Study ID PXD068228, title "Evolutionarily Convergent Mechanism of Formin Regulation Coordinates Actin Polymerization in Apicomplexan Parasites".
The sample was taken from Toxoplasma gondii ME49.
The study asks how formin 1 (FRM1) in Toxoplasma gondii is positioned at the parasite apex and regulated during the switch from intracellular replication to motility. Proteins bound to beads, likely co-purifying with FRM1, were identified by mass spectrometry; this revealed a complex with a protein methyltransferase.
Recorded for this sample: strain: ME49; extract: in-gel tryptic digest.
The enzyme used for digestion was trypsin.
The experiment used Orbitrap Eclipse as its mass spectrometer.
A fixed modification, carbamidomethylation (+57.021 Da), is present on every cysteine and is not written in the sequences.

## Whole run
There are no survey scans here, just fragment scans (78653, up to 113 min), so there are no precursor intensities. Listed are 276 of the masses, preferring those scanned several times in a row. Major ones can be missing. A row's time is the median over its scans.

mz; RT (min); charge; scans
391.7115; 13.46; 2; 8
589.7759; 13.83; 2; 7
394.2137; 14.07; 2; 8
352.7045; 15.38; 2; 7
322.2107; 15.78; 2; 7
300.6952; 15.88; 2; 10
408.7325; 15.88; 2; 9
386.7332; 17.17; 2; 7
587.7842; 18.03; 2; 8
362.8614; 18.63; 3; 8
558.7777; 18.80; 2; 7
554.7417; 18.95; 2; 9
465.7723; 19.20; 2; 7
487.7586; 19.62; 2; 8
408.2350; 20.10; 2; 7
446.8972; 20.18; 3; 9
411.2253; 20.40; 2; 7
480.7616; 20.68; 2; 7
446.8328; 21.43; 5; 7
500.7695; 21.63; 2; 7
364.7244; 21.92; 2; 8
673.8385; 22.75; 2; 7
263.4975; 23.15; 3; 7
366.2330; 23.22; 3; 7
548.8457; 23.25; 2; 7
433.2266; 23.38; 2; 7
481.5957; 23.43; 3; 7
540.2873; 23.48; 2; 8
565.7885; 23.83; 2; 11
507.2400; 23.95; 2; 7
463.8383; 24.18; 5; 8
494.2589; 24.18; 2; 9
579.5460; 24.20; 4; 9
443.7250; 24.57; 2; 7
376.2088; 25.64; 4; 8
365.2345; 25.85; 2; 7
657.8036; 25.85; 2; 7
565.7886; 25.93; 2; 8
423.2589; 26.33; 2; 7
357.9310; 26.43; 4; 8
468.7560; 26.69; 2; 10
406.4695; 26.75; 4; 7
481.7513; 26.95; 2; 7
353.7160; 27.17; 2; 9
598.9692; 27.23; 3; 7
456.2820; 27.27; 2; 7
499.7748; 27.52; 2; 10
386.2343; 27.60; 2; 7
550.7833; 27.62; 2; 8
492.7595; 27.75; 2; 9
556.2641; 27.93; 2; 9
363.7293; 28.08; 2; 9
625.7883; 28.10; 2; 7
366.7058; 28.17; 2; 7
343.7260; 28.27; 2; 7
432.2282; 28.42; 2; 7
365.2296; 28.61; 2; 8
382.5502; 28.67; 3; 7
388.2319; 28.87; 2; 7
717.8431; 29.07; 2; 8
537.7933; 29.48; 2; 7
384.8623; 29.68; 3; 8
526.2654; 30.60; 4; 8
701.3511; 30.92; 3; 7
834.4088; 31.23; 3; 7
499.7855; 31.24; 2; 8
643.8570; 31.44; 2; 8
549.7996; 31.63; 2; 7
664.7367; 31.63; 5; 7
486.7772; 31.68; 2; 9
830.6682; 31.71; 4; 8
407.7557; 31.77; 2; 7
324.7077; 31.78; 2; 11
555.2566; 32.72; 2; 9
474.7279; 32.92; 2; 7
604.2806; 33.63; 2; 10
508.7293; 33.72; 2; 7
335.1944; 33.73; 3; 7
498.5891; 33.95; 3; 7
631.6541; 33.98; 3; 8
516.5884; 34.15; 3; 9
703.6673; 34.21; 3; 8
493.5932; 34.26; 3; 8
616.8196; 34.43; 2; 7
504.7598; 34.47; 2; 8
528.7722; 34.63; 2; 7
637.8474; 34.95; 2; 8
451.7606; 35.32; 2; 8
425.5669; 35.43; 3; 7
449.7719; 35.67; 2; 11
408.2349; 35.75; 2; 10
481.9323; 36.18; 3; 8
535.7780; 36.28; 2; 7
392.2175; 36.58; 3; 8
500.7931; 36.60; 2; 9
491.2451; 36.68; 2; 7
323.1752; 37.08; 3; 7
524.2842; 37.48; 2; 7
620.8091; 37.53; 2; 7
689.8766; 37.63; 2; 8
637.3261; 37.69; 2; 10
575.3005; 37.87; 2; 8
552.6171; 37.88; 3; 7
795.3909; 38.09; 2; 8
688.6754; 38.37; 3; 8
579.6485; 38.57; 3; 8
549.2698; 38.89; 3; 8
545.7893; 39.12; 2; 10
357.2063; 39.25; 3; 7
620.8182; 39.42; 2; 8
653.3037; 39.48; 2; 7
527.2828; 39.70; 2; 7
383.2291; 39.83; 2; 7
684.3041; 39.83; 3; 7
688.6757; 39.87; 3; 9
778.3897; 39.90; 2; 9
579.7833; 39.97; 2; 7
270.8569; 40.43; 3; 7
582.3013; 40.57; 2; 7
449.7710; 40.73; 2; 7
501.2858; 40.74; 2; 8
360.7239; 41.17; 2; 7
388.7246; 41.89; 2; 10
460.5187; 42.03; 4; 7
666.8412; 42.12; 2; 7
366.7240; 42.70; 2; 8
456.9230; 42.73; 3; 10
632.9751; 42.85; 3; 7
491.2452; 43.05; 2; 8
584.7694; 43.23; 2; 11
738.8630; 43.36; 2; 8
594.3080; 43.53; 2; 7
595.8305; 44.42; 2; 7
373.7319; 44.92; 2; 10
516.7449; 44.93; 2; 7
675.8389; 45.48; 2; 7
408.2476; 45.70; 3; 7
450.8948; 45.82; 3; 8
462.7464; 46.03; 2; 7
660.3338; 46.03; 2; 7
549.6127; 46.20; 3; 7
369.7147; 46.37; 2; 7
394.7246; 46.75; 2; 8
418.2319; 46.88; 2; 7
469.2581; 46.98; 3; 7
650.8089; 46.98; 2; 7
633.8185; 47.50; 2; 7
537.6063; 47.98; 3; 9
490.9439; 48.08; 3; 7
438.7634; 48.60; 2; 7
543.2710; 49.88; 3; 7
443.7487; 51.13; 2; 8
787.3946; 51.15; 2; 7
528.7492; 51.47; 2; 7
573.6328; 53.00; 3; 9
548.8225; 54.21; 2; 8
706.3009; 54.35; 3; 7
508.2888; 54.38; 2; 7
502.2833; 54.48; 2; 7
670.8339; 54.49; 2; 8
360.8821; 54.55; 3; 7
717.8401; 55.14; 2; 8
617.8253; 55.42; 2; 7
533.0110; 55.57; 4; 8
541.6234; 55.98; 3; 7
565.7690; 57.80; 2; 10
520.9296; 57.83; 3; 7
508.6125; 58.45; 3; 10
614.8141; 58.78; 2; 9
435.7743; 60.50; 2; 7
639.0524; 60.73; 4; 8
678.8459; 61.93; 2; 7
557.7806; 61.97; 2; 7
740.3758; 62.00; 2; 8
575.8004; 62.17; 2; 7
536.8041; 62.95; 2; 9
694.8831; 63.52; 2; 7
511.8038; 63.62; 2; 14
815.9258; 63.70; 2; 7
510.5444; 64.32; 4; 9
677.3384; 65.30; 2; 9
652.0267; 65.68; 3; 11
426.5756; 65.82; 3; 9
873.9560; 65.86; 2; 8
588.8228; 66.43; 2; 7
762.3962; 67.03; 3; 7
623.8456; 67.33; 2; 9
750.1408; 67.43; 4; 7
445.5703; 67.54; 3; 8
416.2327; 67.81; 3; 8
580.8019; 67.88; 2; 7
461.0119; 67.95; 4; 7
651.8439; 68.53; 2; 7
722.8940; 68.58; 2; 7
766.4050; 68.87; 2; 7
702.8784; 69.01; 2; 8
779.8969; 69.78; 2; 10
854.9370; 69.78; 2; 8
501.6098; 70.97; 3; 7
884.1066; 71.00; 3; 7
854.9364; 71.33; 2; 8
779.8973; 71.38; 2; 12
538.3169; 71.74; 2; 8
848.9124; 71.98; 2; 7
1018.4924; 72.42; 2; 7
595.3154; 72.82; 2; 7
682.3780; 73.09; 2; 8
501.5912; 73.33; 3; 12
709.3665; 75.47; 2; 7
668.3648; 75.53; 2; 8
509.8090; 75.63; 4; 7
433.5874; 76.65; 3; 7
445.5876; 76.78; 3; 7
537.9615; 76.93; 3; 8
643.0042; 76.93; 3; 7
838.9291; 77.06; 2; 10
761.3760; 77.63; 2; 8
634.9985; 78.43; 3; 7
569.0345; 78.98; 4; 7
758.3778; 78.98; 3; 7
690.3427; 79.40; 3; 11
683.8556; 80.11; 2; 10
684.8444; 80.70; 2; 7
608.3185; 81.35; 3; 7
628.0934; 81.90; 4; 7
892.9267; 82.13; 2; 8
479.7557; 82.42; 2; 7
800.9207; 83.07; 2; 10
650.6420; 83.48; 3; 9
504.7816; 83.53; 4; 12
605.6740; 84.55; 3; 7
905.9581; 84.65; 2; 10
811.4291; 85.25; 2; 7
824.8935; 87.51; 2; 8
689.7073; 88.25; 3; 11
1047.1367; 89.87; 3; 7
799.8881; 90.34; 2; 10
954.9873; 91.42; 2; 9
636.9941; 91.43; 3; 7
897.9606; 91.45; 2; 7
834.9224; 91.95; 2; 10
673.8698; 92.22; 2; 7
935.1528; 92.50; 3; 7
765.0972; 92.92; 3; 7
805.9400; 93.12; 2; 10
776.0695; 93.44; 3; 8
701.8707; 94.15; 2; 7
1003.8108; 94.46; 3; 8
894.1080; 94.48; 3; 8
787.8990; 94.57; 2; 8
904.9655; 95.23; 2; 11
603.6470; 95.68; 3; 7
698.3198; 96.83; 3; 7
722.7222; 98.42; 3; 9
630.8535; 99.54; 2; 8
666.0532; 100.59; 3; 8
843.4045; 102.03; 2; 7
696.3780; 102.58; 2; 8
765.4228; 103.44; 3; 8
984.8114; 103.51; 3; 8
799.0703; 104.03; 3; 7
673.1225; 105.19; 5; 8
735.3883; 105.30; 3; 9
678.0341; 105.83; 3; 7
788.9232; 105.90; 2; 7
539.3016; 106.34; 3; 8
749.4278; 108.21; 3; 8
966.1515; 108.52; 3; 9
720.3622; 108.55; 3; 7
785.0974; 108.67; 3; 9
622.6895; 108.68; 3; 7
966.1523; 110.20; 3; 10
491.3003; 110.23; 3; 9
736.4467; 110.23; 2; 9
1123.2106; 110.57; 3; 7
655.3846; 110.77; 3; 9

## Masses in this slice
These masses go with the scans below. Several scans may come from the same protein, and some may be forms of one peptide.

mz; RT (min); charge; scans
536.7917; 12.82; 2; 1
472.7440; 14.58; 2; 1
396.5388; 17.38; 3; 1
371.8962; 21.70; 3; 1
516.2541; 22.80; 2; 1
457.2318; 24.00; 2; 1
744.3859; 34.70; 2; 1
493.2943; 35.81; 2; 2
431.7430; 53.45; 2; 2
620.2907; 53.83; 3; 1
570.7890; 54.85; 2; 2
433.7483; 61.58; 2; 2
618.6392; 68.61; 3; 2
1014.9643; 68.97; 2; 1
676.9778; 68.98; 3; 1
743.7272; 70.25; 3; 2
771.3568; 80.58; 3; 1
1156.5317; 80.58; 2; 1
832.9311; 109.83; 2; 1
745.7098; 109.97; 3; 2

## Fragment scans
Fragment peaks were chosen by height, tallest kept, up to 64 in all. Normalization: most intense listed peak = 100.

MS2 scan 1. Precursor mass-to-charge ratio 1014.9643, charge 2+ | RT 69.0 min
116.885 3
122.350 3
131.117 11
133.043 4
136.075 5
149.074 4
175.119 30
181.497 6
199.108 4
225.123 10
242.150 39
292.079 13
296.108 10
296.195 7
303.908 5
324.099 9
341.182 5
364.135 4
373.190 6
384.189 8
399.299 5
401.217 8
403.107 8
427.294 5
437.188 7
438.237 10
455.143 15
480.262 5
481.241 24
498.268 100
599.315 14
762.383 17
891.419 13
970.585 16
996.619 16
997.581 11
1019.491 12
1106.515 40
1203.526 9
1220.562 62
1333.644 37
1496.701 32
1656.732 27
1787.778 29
Possible sequences:
1. LQMCYLNSQEYTPPER (secure)
What each peak is: y1 at 175.119, y3 at 401.217, y4 at 498.268, y5 at 599.315, y6 at 762.383, y7 at 891.419, y8 at 1019.491, y9 at 1106.515, y10 at 1220.562, y11 at 1333.644, y12 at 1496.701, y13 at 1656.732, y14 at 1787.778, b2 at 242.150, b3 at 373.190, y3-NH3 at 384.189, y4-H2O at 480.262, y4-NH3 at 481.241, y10-NH3 at 1203.526, b2-NH3 at 225.123, int. TP at 199.108, int. MC at 292.079, int. CY-CO at 296.108, int. CY at 324.099, int. CYL at 437.188, int. MCY at 455.143, immonium C(cam) at 133.043, immonium Y at 136.075

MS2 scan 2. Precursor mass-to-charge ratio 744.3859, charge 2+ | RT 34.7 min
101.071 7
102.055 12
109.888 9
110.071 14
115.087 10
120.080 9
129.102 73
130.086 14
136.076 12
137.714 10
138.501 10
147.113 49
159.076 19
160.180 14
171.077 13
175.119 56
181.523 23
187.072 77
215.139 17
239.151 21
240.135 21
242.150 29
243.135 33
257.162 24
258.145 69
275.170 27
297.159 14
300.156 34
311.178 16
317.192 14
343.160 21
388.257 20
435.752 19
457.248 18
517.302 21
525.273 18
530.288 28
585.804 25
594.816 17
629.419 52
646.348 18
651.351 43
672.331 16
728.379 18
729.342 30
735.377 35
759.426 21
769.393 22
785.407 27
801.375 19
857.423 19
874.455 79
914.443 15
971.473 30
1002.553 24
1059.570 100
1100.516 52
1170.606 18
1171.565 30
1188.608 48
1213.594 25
Possible sequences:
1. GELEGKDIEEIQK (secure)
What each peak is: y1 at 147.113, y2 at 275.170, y3 at 388.257, y4 at 517.302, y5 at 646.348, y6 at 759.426, y7 at 874.455, y8 at 1002.553, y9 at 1059.570, y9++ at 530.288, y10 at 1188.608, y10++ at 594.816, y11++ at 651.351, b2 at 187.072, b3 at 300.156, b7 at 729.342, b9 at 971.473, b10 at 1100.516, b11 at 1213.594, y1-H2O at 129.102, y1-NH3 at 130.086, y2-H2O at 257.162, y2-NH3 at 258.145, y7-NH3 at 857.423, y10-H2O at 1170.606, y10-H2O++ at 585.804, a2 at 159.076, parent-H2O++ at 735.377, int. EL-CO at 215.139, int. IQ at 242.150, int. EL at 243.135, immonium Q at 101.071, immonium E at 102.055

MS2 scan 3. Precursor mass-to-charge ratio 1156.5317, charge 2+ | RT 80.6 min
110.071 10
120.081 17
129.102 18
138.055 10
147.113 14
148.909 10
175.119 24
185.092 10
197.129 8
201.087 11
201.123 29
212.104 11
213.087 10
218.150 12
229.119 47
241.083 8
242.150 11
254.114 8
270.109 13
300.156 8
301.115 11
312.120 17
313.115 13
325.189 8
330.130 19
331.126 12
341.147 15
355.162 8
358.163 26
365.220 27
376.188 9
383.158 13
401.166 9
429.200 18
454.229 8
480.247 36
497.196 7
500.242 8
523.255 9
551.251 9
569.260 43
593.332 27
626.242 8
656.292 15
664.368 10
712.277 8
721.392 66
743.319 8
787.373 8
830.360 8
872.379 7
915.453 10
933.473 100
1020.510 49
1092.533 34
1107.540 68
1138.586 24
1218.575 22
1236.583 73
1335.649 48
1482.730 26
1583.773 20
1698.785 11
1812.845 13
Possible sequences:
1. VEEAANDTFVESSPDGALDFAK (secure)
What each peak is: y1 at 147.113, y2 at 218.150, y3 at 365.220, y4 at 480.247, y5 at 593.332, y6 at 664.368, y7 at 721.392, y9 at 933.473, y10 at 1020.510, y11 at 1107.540, y12 at 1236.583, y13 at 1335.649, y14 at 1482.730, y15 at 1583.773, y16 at 1698.785, y17 at 1812.845, b2 at 229.119, b3 at 358.163, b4 at 429.200, b5 at 500.242, b8 at 830.360, y1-H2O at 129.102, y9-H2O at 915.453, y12-H2O at 1218.575, b7-NH3 at 712.277, a2 at 201.123, int. SP at 185.092, int. EA at 201.087, int. PD at 213.087, int. GAL at 242.150, int. PDG at 270.109, int. ALD at 300.156, int. AND at 301.115, int. EEA-H2O at 312.120, int. NDT-H2O at 313.115, int. EEA at 330.130, int. NDT at 331.126, int. PDGA at 341.147, int. FVE at 376.188, int. EEAA at 401.166, int. PDGAL at 454.229, int. PDGALD at 569.260, immonium F at 120.081

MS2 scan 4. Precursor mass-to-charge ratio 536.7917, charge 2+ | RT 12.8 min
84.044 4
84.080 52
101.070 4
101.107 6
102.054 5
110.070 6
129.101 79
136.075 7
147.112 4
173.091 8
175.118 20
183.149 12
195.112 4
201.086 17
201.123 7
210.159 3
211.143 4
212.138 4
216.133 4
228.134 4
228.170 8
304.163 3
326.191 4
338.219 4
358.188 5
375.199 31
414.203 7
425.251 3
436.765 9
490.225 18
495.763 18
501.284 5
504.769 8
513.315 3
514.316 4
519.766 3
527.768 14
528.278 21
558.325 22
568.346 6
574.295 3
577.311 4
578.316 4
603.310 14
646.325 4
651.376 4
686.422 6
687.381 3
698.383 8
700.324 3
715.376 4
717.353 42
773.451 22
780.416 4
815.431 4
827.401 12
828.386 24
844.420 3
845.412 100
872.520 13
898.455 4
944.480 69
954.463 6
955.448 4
Possible sequences:
1. KVQNLDAER (secure)
What each peak is: y1 at 175.118, y2 at 304.163, y3 at 375.199, y4 at 490.225, y5 at 603.310, y6 at 717.353, y7 at 845.412, y8 at 944.480, b2 at 228.170, b6 at 698.383, b8 at 898.455, y6-NH3 at 700.324, y7-H2O at 827.401, y7-NH3 at 828.386, y7-H2O++ at 414.203, b2-H2O at 210.159, b2-NH3 at 211.143, b3-H2O at 338.219, a1 at 101.107, parent-NH3++ at 528.278, int. AE-CO at 173.091, int. AE at 201.086, int. VQ at 228.134, immonium E-H2O at 84.044, immonium K-NH3 at 84.080, immonium Q at 101.070, immonium E at 102.054

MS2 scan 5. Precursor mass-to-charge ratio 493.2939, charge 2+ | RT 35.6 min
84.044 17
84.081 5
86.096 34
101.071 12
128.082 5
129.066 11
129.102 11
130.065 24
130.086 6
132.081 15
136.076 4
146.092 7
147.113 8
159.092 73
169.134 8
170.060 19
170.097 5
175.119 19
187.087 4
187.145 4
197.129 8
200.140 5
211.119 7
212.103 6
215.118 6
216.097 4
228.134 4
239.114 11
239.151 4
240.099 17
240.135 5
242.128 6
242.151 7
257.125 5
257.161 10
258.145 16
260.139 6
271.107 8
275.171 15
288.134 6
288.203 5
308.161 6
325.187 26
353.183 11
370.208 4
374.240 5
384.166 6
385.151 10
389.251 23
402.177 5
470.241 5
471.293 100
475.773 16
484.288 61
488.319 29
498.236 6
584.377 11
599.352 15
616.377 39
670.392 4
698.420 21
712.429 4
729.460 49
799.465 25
Possible sequences:
1. QQLQVTIR (secure)
What each peak is: y1 at 175.119, y2 at 288.203, y3 at 389.251, y4 at 488.319, y5 at 616.377, y6 at 729.460, b2 at 257.125, b3 at 370.208, y4-NH3 at 471.293, y5-NH3 at 599.352, y6-NH3 at 712.429, b2-H2O at 239.114, b2-NH3 at 240.099, b3-NH3 at 353.183, a1 at 101.071, parent-H2O++ at 484.288, int. QV-CO at 200.140, int. QV at 228.134, int. QL at 242.151, immonium Q-NH3 at 84.044, immonium L/I at 86.096
Likely also present: WTNIPVQK/2 at m/z 493.28, with y1 at 147.113, y2 at 275.171, b2 at 288.134, y3 at 374.240, b3 at 402.177, y5 at 584.377, y6 at 698.420, y7 at 799.465

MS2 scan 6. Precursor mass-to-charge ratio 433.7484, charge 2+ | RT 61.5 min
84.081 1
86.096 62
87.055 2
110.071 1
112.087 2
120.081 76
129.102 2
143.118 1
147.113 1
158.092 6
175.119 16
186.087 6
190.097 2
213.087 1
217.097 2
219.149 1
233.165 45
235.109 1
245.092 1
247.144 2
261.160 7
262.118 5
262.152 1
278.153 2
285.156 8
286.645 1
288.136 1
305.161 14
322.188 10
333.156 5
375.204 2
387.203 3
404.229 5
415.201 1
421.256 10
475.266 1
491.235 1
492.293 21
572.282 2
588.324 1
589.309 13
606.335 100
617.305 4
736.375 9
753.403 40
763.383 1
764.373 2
Possible sequences:
1. LFNAVFR (secure)
What each peak is: y1 at 175.119, y2 at 322.188, y3 at 421.256, y4 at 492.293, y5 at 606.335, y6 at 753.403, b2 at 261.160, b3 at 375.204, y1-NH3 at 158.092, y2-NH3 at 305.161, y3-NH3 at 404.229, y4-NH3 at 475.266, y5-NH3 at 589.309, y6-NH3 at 736.375, a2 at 233.165, int. NA at 186.087, int. VF-CO at 219.149, int. VF at 247.144, int. FN at 262.118, int. NAV at 285.156, int. FNA at 333.156, immonium L/I at 86.096, immonium N at 87.055, immonium R-NH3 at 112.087, immonium F at 120.081

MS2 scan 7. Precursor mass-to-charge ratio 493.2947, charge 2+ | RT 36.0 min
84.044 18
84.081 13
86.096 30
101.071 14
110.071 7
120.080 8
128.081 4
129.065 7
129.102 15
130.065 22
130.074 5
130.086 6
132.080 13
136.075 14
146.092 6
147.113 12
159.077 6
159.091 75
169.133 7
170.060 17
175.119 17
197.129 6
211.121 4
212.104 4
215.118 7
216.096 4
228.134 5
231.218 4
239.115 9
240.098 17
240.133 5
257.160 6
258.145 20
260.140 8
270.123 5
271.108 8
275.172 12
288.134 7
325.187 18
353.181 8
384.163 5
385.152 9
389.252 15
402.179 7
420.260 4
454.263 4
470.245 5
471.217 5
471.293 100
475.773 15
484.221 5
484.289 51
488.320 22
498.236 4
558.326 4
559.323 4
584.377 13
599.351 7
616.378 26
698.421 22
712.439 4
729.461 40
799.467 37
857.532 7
Same precursor as scan 5 and at about the same time. Recurring here: that scan's y1, y3, y4, y5 and y6.
Possible sequences:
1. QQLQVTIR (secure)
What each peak is: y1 at 175.119, y3 at 389.252, y4 at 488.320, y5 at 616.378, y6 at 729.461, y4-NH3 at 471.293, y5-NH3 at 599.351, y6-NH3 at 712.439, y7-H2O++ at 420.260, b2-H2O at 239.115, b2-NH3 at 240.098, b3-NH3 at 353.181, a1 at 101.071, parent-H2O++ at 484.289, int. QV at 228.134, immonium Q-NH3 at 84.044, immonium L/I at 86.096
Likely also present: WTNIPVQK/2 at m/z 493.28, with y1 at 147.113, y2 at 275.172, b2 at 288.134, b3 at 402.179, y5 at 584.377, y6 at 698.421, y7 at 799.467

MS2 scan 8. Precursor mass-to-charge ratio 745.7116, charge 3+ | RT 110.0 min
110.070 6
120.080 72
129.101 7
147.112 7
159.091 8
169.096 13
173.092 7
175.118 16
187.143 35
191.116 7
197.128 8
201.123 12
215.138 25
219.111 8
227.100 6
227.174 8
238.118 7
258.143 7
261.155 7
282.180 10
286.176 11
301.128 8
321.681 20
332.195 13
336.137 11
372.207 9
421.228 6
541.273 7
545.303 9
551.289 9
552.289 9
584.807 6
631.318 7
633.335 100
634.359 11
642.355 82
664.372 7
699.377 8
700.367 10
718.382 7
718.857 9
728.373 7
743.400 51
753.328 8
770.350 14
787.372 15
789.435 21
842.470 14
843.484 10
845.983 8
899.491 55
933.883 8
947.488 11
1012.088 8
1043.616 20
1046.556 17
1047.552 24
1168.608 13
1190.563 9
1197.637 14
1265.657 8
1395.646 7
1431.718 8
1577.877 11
Possible sequences:
1. TSANWNLPASFFGVTPAGLER (probable)
What each peak is: y1 at 175.118, y5 at 545.303, y6 at 642.355, y6++ at 321.681, y7 at 743.400, y7++ at 372.207, y8 at 842.470, y9 at 899.491, y10 at 1046.556, b7 at 787.372, y14-NH3 at 1431.718, b7-NH3 at 770.350, int. GVT at 258.143, int. LPA at 282.180, immonium F at 120.080, immonium W at 159.091

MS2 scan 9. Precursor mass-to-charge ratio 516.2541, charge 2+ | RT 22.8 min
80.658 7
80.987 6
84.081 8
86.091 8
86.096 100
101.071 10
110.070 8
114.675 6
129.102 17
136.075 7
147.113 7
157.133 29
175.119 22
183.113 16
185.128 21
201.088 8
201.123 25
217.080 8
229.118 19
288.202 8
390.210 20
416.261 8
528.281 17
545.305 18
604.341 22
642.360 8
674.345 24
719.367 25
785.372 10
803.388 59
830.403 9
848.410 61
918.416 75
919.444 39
Possible sequences:
1. LDEEEQLR (secure)
What each peak is: y1 at 175.119, y2 at 288.202, y3 at 416.261, y4 at 545.305, y5 at 674.345, y6 at 803.388, y7 at 918.416, b2 at 229.118, y4-NH3 at 528.281, y6-H2O at 785.372, a2 at 201.123, immonium L/I at 86.096, immonium Q at 101.071
Likely also present: IAEDTLASGR/2 at m/z 516.77, with b2 at 185.128, y4 at 390.210, y6 at 604.341, y7 at 719.367, y8 at 848.410, y9 at 919.444

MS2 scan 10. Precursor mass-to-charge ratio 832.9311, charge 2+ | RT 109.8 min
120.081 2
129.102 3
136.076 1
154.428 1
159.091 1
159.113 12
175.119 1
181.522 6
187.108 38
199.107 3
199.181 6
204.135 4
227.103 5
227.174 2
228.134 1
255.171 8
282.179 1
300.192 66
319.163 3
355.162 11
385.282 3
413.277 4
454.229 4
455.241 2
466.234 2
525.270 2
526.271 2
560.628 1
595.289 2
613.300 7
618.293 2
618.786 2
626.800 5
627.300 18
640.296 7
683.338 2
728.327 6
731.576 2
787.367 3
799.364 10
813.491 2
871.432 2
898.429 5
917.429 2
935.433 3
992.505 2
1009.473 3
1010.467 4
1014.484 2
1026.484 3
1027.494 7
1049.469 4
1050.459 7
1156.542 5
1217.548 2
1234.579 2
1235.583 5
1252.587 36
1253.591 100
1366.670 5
Possible sequences:
1. SVLIPEQVADFFDGK (secure)
What each peak is: y2 at 204.135, y3 at 319.163, y4 at 466.234, y5 at 613.300, y6 at 728.327, y7 at 799.364, y8 at 898.429, y9 at 1026.484, y11 at 1252.587, y11++ at 626.800, y12++ at 683.338, b2 at 187.108, b3 at 300.192, b4 at 413.277, y1-H2O at 129.102, y5-H2O at 595.289, y9-NH3 at 1009.473, y11-H2O at 1234.579, b3-H2O at 282.179, a2 at 159.113, a4 at 385.282, int. PE-CO at 199.107, int. LI-CO at 199.181, int. PE at 227.103, int. LI at 227.174, int. QV at 228.134, int. PEQ at 355.162, int. PEQV at 454.229, int. PEQVA at 525.270, int. PEQVAD at 640.296, immonium F at 120.081

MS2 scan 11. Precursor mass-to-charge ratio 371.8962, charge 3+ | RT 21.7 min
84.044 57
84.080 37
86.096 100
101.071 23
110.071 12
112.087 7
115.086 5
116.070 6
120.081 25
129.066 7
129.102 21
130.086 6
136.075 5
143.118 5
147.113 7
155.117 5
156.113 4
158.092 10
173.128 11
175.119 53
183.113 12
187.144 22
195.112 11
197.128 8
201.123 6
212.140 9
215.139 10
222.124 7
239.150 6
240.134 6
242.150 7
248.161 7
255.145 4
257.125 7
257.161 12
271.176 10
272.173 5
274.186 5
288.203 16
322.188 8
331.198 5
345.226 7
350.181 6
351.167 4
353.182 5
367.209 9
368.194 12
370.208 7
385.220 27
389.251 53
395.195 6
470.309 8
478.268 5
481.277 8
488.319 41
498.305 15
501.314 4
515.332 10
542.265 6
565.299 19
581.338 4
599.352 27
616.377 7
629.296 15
Against scan 7, this peptide measures about 128.09 Da heavier. The peaks in common include scan 7's y1, y3, y4 and y5.
Possible sequences:
1. KQQLQVTIR (secure)
What each peak is: y1 at 175.119, y2 at 288.203, y3 at 389.251, y4 at 488.319, y5 at 616.377, b2 at 257.161, b3 at 385.220, b4 at 498.305, y1-NH3 at 158.092, y2-NH3 at 271.176, y4-H2O at 470.309, y5-NH3 at 599.352, b2-H2O at 239.150, b2-NH3 at 240.134, b2-H2O++ at 120.081, b3-H2O at 367.209, b3-NH3 at 368.194, b4-NH3 at 481.277, int. VT-CO at 173.128, int. VT-H2O at 183.113, int. TI-CO at 187.144, int. TI-H2O at 197.128, int. VT at 201.123, int. TI at 215.139, int. QL at 242.150, int. QQ at 257.125, int. QQL at 370.208, immonium Q-NH3 at 84.044, immonium K-NH3 at 84.080, immonium L/I at 86.096, immonium Q at 101.071, immonium R-NH3 at 112.087

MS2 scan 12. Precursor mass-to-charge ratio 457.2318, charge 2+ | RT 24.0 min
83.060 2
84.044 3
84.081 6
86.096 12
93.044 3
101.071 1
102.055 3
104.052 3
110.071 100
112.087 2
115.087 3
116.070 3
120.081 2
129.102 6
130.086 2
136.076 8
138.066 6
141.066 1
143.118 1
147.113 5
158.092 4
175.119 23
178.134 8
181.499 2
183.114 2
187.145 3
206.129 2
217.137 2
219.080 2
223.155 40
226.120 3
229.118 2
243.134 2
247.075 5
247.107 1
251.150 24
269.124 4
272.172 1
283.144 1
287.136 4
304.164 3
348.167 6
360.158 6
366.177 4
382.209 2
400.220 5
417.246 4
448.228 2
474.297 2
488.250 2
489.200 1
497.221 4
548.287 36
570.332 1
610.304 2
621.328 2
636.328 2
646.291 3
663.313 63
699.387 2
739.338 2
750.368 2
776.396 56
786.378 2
Possible sequences:
1. HLDMLER (secure)
What each peak is: y1 at 175.119, y2 at 304.164, y3 at 417.246, y4 at 548.287, y5 at 663.313, y6 at 776.396, b2 at 251.150, b3 at 366.177, b4 at 497.221, b5 at 610.304, b6 at 739.338, y1-NH3 at 158.092, y2-NH3 at 287.136, y3-NH3 at 400.220, y5-NH3 at 646.291, b3-H2O at 348.167, a2 at 223.155, parent-H2O++ at 448.228, int. DM-CO at 219.080, int. LD at 229.118, int. LE at 243.134, int. DM at 247.075, int. LDM at 360.158, int. DMLE at 489.200, immonium E-H2O at 84.044, immonium L/I at 86.096, immonium E at 102.055, immonium M at 104.052, immonium H at 110.071, immonium R-NH3 at 112.087

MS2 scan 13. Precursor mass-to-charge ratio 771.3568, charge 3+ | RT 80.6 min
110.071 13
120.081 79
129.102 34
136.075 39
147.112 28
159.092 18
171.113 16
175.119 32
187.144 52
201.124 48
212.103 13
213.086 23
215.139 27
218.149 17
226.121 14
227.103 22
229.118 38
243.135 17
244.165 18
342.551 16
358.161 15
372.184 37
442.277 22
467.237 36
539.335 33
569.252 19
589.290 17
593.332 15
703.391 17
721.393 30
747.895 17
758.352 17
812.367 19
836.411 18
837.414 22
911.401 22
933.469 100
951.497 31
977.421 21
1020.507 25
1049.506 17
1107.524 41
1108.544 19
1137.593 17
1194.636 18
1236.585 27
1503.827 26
Same neutral mass as scan 3, at another charge and at about the same time. Shared peaks include scan 3's y1, y2, y5, y7, y9, y10, y11 and y12.
Possible sequences:
1. VEEAANDTFVESSPDGALDFAK (secure)
What each peak is: y1 at 147.112, y2 at 218.149, y5 at 593.332, y7 at 721.393, y8 at 836.411, y9 at 933.469, y9++ at 467.237, y10 at 1020.507, y11 at 1107.524, y12 at 1236.585, b2 at 229.118, b3 at 358.161, b9 at 977.421, y1-H2O at 129.102, a2 at 201.124, int. PD at 213.086, immonium F at 120.081

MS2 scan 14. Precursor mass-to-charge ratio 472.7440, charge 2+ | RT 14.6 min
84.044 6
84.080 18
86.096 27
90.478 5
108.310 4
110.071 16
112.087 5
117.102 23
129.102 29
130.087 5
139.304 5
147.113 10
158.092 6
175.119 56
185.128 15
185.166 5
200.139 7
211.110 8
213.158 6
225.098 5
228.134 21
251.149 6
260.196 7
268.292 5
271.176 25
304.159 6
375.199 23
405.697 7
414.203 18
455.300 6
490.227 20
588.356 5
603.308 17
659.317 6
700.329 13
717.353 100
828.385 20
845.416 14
Against scan 4, this peptide measures about 128.10 Da lighter. Shared peaks include scan 4's y1, y2, y3, y4, y5, y6 and y7.
Possible sequences:
1. VQNLDAER (secure)
What each peak is: y1 at 175.119, y2 at 304.159, y3 at 375.199, y4 at 490.227, y5 at 603.308, y6 at 717.353, y7 at 845.416, b2 at 228.134, y1-NH3 at 158.092, y6-NH3 at 700.329, y7-NH3 at 828.385, y7-H2O++ at 414.203, b2-NH3 at 211.110, a2 at 200.139, immonium E-H2O at 84.044, immonium L/I at 86.096, immonium R-NH3 at 112.087

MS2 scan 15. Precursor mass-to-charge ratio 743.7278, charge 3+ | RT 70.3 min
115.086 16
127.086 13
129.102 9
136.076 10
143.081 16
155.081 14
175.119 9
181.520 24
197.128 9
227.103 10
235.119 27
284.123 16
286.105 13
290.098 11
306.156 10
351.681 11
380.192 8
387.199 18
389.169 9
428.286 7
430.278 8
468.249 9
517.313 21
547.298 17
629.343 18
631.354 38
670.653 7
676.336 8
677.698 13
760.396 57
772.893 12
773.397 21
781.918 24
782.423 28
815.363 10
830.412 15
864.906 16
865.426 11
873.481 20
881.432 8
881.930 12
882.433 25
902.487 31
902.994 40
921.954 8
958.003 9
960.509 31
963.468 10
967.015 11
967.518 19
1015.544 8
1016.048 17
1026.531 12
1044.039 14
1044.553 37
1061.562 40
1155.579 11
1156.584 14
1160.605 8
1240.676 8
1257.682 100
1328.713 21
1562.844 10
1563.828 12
Possible sequences:
1. AAGPEGALPHAPVTSLENSAALR (secure)
What each peak is: y1 at 175.119, y4 at 430.278, y5 at 517.313, y6 at 631.354, y7 at 760.396, y8 at 873.481, y9 at 960.509, y10 at 1061.562, y12 at 1257.682, y12++ at 629.343, y13 at 1328.713, y15 at 1562.844, y15++ at 781.918, y18++ at 902.487, y19++ at 967.015, y20++ at 1015.544, y21++ at 1044.039, b2 at 143.081, y12-NH3 at 1240.676, y15-NH3++ at 773.397, y19-H2O++ at 958.003, a2 at 115.086, int. GP-CO at 127.086, int. GP at 155.081, int. PV at 197.128, int. PE at 227.103, int. PH at 235.119, int. GPE at 284.123, int. PHA at 306.156, int. PEGAL at 468.249, y15++ isotope at 782.423, y18++ isotope at 902.994, y19++ isotope at 967.518, y20++ isotope at 1016.048

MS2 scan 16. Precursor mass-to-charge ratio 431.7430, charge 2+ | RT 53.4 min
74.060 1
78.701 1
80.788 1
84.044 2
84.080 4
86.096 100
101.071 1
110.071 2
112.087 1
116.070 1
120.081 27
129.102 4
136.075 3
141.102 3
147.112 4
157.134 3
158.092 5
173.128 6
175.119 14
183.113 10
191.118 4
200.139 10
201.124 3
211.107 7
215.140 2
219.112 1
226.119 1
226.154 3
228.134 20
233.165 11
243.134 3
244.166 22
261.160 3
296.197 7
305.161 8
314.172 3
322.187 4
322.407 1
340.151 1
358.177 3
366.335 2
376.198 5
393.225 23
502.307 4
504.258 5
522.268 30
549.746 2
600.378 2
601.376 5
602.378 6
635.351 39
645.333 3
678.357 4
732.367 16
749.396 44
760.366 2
Possible sequences:
1. INIEAFR (secure)
What each peak is: y1 at 175.119, y2 at 322.187, y3 at 393.225, y4 at 522.268, y5 at 635.351, y6 at 749.396, b2 at 228.134, y1-NH3 at 158.092, y2-NH3 at 305.161, y3-NH3 at 376.198, y4-H2O at 504.258, y6-NH3 at 732.367, b2-NH3 at 211.107, a2 at 200.139, int. AF-CO at 191.118, int. IE-CO at 215.140, int. AF at 219.112, int. IE at 243.134, int. IEA at 314.172, immonium E-H2O at 84.044, immonium L/I at 86.096, immonium R-NH3 at 112.087, immonium F at 120.081

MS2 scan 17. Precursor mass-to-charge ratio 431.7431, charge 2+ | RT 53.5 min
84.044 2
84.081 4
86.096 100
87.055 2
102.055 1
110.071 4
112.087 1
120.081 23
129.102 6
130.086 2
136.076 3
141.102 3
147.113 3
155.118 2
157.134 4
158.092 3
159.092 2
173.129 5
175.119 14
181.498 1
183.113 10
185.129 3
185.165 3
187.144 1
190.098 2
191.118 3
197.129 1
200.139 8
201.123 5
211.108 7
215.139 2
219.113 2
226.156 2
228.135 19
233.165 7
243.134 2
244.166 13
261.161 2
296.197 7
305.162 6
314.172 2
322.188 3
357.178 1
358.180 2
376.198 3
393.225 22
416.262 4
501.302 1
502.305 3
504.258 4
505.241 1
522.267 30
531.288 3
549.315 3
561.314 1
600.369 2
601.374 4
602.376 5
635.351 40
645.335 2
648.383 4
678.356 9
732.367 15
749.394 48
The same precursor as scan 16 and at about the same time. The peaks in common include that scan's b2, y1, y2, y3, y4, y5 and y6.
Possible sequences:
1. INIEAFR (secure)
What each peak is: y1 at 175.119, y2 at 322.188, y3 at 393.225, y4 at 522.267, y5 at 635.351, y6 at 749.394, b2 at 228.135, y1-NH3 at 158.092, y2-NH3 at 305.162, y3-NH3 at 376.198, y4-H2O at 504.258, y4-NH3 at 505.241, y6-NH3 at 732.367, b2-NH3 at 211.108, a2 at 200.139, int. AF-CO at 191.118, int. IE-CO at 215.139, int. AF at 219.113, int. IE at 243.134, int. IEA at 314.172, int. NIE at 357.178, immonium E-H2O at 84.044, immonium L/I at 86.096, immonium N at 87.055, immonium E at 102.055, immonium R-NH3 at 112.087, immonium F at 120.081

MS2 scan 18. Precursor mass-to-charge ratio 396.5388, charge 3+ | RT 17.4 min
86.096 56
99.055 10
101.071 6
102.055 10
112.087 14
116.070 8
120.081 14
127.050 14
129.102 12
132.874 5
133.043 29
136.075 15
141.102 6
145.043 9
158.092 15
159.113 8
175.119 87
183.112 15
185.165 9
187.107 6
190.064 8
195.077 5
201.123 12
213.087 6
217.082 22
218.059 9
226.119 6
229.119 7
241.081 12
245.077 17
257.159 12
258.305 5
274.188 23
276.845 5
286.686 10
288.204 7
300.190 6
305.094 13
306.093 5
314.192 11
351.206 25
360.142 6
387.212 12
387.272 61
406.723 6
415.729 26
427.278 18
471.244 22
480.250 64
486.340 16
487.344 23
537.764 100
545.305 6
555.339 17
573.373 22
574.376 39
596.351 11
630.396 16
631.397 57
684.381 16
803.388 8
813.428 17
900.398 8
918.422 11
Possible sequences:
1. LDEEEQLRR (secure)
What each peak is: y1 at 175.119, y4++ at 286.686, y5++ at 351.206, y6++ at 415.729, y7++ at 480.250, y8++ at 537.764, b2 at 229.119, y1-NH3 at 158.092, y2-NH3 at 314.192, y3-NH3 at 427.278, y4-NH3 at 555.339, y5-NH3 at 684.381, y6-NH3 at 813.428, y6-H2O++ at 406.723, y7-H2O++ at 471.244, a2 at 201.123, int. DE-CO at 217.082, int. DE at 245.077, immonium L/I at 86.096, immonium Q at 101.071, immonium E at 102.055, immonium R-NH3 at 112.087

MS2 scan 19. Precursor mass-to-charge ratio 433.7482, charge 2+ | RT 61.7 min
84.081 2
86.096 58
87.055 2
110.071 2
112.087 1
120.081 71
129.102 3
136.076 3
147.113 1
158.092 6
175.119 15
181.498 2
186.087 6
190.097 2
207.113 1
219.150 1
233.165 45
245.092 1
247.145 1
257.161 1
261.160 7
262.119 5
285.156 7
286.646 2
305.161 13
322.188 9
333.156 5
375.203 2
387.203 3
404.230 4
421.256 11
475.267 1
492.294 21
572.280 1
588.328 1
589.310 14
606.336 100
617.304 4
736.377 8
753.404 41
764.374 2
The same precursor as scan 6 and at about the same time. The peaks in common include that scan's b2, b3, y1, y2, y3, y4, y5 and y6.
Possible sequences:
1. LFNAVFR (secure)
What each peak is: y1 at 175.119, y2 at 322.188, y3 at 421.256, y4 at 492.294, y5 at 606.336, y6 at 753.404, b2 at 261.160, b3 at 375.203, y1-NH3 at 158.092, y2-NH3 at 305.161, y3-NH3 at 404.230, y4-NH3 at 475.267, y5-NH3 at 589.310, y6-NH3 at 736.377, a2 at 233.165, int. NA at 186.087, int. VF-CO at 219.150, int. VF at 247.145, int. FN at 262.119, int. NAV at 285.156, int. FNA at 333.156, immonium L/I at 86.096, immonium N at 87.055, immonium R-NH3 at 112.087, immonium F at 120.081

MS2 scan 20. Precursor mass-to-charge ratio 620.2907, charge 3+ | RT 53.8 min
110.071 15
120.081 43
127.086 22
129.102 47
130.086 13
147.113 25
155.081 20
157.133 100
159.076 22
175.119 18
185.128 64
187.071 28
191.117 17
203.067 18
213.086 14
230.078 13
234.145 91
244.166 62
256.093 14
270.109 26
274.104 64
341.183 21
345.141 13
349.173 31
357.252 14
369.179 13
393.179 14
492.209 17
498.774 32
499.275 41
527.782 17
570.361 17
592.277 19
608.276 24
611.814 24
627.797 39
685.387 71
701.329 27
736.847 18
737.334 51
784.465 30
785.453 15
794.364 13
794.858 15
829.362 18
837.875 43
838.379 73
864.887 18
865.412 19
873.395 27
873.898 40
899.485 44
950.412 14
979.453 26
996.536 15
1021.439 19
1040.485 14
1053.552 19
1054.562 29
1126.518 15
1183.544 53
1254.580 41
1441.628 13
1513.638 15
Possible sequences:
1. LASDAFAGFNKECVDSK (secure)
What each peak is: y1 at 147.113, y2 at 234.145, y3 at 349.173, y5 at 608.276, y7 at 865.412, y8 at 979.453, y9 at 1126.518, y10 at 1183.544, y10++ at 592.277, y11 at 1254.580, y11++ at 627.797, y12++ at 701.329, y13++ at 736.847, y14++ at 794.364, y15++ at 837.875, y16++ at 873.395, b2 at 185.128, y1-H2O at 129.102, y1-NH3 at 130.086, y15-NH3++ at 829.362, y16-NH3++ at 864.887, b4-H2O at 369.179, a2 at 157.133, a3 at 244.166, int. AS at 159.076, int. DA at 187.071, int. SD at 203.067, int. ASD-H2O at 256.093, int. ASD at 274.104, int. ASDA at 345.141, immonium F at 120.081, y14++ isotope at 794.858, y15++ isotope at 838.379, y16++ isotope at 873.898

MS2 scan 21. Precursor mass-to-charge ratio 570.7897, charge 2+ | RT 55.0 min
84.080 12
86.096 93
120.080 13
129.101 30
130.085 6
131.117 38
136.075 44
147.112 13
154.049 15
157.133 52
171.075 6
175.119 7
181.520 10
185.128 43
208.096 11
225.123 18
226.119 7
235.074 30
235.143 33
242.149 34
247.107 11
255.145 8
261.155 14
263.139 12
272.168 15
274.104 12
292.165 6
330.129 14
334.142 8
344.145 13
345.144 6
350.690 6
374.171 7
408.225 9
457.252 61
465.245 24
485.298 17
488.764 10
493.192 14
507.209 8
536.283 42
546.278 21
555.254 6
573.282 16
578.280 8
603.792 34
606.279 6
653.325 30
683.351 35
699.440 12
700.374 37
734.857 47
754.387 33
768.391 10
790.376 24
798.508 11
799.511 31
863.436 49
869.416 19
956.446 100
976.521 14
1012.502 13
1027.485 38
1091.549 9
Against scan 20, the neutral mass is about 718.29 Da lighter. The peaks in common include that scan's b2 and y1. Shifted by that mass: that scan's y9 to 408.225 (y3 here), y11 to 536.283 (y5 here).
Possible sequences:
1. LASDAFAGFNK (secure)
What each peak is: y1 at 147.112, y2 at 261.155, y3 at 408.225, y4 at 465.245, y5 at 536.283, y6 at 683.351, y7 at 754.387, y8 at 869.416, y9 at 956.446, y10 at 1027.485, b2 at 185.128, y1-H2O at 129.101, y1-NH3 at 130.085, a2 at 157.133, int. ASD at 274.104, int. DAF at 334.142, immonium K-NH3 at 84.080, immonium L/I at 86.096, immonium F at 120.080

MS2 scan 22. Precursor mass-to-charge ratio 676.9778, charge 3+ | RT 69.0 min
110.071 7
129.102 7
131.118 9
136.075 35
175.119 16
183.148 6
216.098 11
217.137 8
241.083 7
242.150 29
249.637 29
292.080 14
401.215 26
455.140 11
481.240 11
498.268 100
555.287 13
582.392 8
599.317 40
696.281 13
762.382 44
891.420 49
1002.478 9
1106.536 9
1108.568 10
Same neutral mass as scan 1, at another charge and at about the same time. Shared peaks include scan 1's b2, y1, y3, y4, y5, y6 and y7.
Possible sequences:
1. LQMCYLNSQEYTPPER (secure)
What each peak is: y1 at 175.119, y3 at 401.215, y4 at 498.268, y4++ at 249.637, y5 at 599.317, y6 at 762.382, y7 at 891.420, b2 at 242.150, b5 at 696.281, y4-NH3 at 481.240, int. SQ at 216.098, int. MC at 292.080, int. MCY at 455.140, immonium Y at 136.075

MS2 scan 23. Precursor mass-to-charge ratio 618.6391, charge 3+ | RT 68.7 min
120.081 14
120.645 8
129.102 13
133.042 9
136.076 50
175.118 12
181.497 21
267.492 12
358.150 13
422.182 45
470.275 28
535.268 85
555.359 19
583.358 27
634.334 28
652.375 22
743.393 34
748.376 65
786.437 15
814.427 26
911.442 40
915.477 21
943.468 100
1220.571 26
Possible sequences:
1. RLEALCAEYNVLSCR (secure)
What each peak is: y1 at 175.118, y3 at 422.182, y4 at 535.268, y5 at 634.334, y6 at 748.376, y7 at 911.442, b4 at 470.275, b5 at 583.358, b6 at 743.393, b7 at 814.427, b8 at 943.468, b10 at 1220.571, a5 at 555.359, a8 at 915.477, immonium C(cam) at 133.042, immonium Y at 136.076

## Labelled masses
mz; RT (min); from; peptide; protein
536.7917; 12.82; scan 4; KVQNLDAER; DEAD/DEAH box helicase domain-containing protein (A0A125YTI6)
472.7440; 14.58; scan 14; VQNLDAER; DEAD/DEAH box helicase domain-containing protein (A0A125YTI6)
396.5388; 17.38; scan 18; LDEEEQLRR; DEAD/DEAH box helicase domain-containing protein (A0A125YTI6)
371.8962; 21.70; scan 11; KQQLQVTIR; DEAD/DEAH box helicase domain-containing protein (A0A125YTI6)
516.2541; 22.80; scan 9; LDEEEQLR; DEAD/DEAH box helicase domain-containing protein (A0A125YTI6)
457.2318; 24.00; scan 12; HLDMLER; DEAD/DEAH box helicase domain-containing protein (A0A125YTI6)
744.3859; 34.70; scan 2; GELEGKDIEEIQK; DEAD/DEAH box helicase domain-containing protein (A0A125YTI6)
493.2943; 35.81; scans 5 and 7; QQLQVTIR; DEAD/DEAH box helicase domain-containing protein (A0A125YTI6)
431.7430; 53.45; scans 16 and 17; INIEAFR; DEAD/DEAH box helicase domain-containing protein (A0A125YTI6)
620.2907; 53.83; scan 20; LASDAFAGFNKECVDSK; DEAD/DEAH box helicase domain-containing protein (A0A125YTI6)
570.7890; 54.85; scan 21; LASDAFAGFNK; DEAD/DEAH box helicase domain-containing protein (A0A125YTI6)
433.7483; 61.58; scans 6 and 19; LFNAVFR; DEAD/DEAH box helicase domain-containing protein (A0A125YTI6)
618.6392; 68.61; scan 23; RLEALCAEYNVLSCR; DEAD/DEAH box helicase domain-containing protein (A0A125YTI6)
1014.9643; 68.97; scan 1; LQMCYLNSQEYTPPER; DEAD/DEAH box helicase domain-containing protein (A0A125YTI6)
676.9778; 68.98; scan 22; LQMCYLNSQEYTPPER; DEAD/DEAH box helicase domain-containing protein (A0A125YTI6)
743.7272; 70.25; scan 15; AAGPEGALPHAPVTSLENSAALR; DEAD/DEAH box helicase domain-containing protein (A0A125YTI6)
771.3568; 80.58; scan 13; VEEAANDTFVESSPDGALDFAK; DEAD/DEAH box helicase domain-containing protein (A0A125YTI6)
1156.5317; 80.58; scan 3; VEEAANDTFVESSPDGALDFAK; DEAD/DEAH box helicase domain-containing protein (A0A125YTI6)
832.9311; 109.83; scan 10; SVLIPEQVADFFDGK; DEAD/DEAH box helicase domain-containing protein (A0A125YTI6)
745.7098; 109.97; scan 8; TSANWNLPASFFGVTPAGLER; DEAD/DEAH box helicase domain-containing protein (A0A125YTI6)

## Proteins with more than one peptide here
- Scans 1, 2, 3, 4, 5, 6, 7, 8, 9, 10, 11, 12, 13, 14, 15, 16, 17, 18, 19, 20, 21, 22 and 23: 18 peptides of DEAD/DEAH box helicase domain-containing protein (TGME49_294350, A0A125YTI6). These scans cover residues 735-749, 764-784, 854-876, 905-942, 958-964, 967-975, 1003-1011, 1070-1078, 1085-1099, 1164-1180, 1189-1202 and 1206-1218 of its 2434 residues.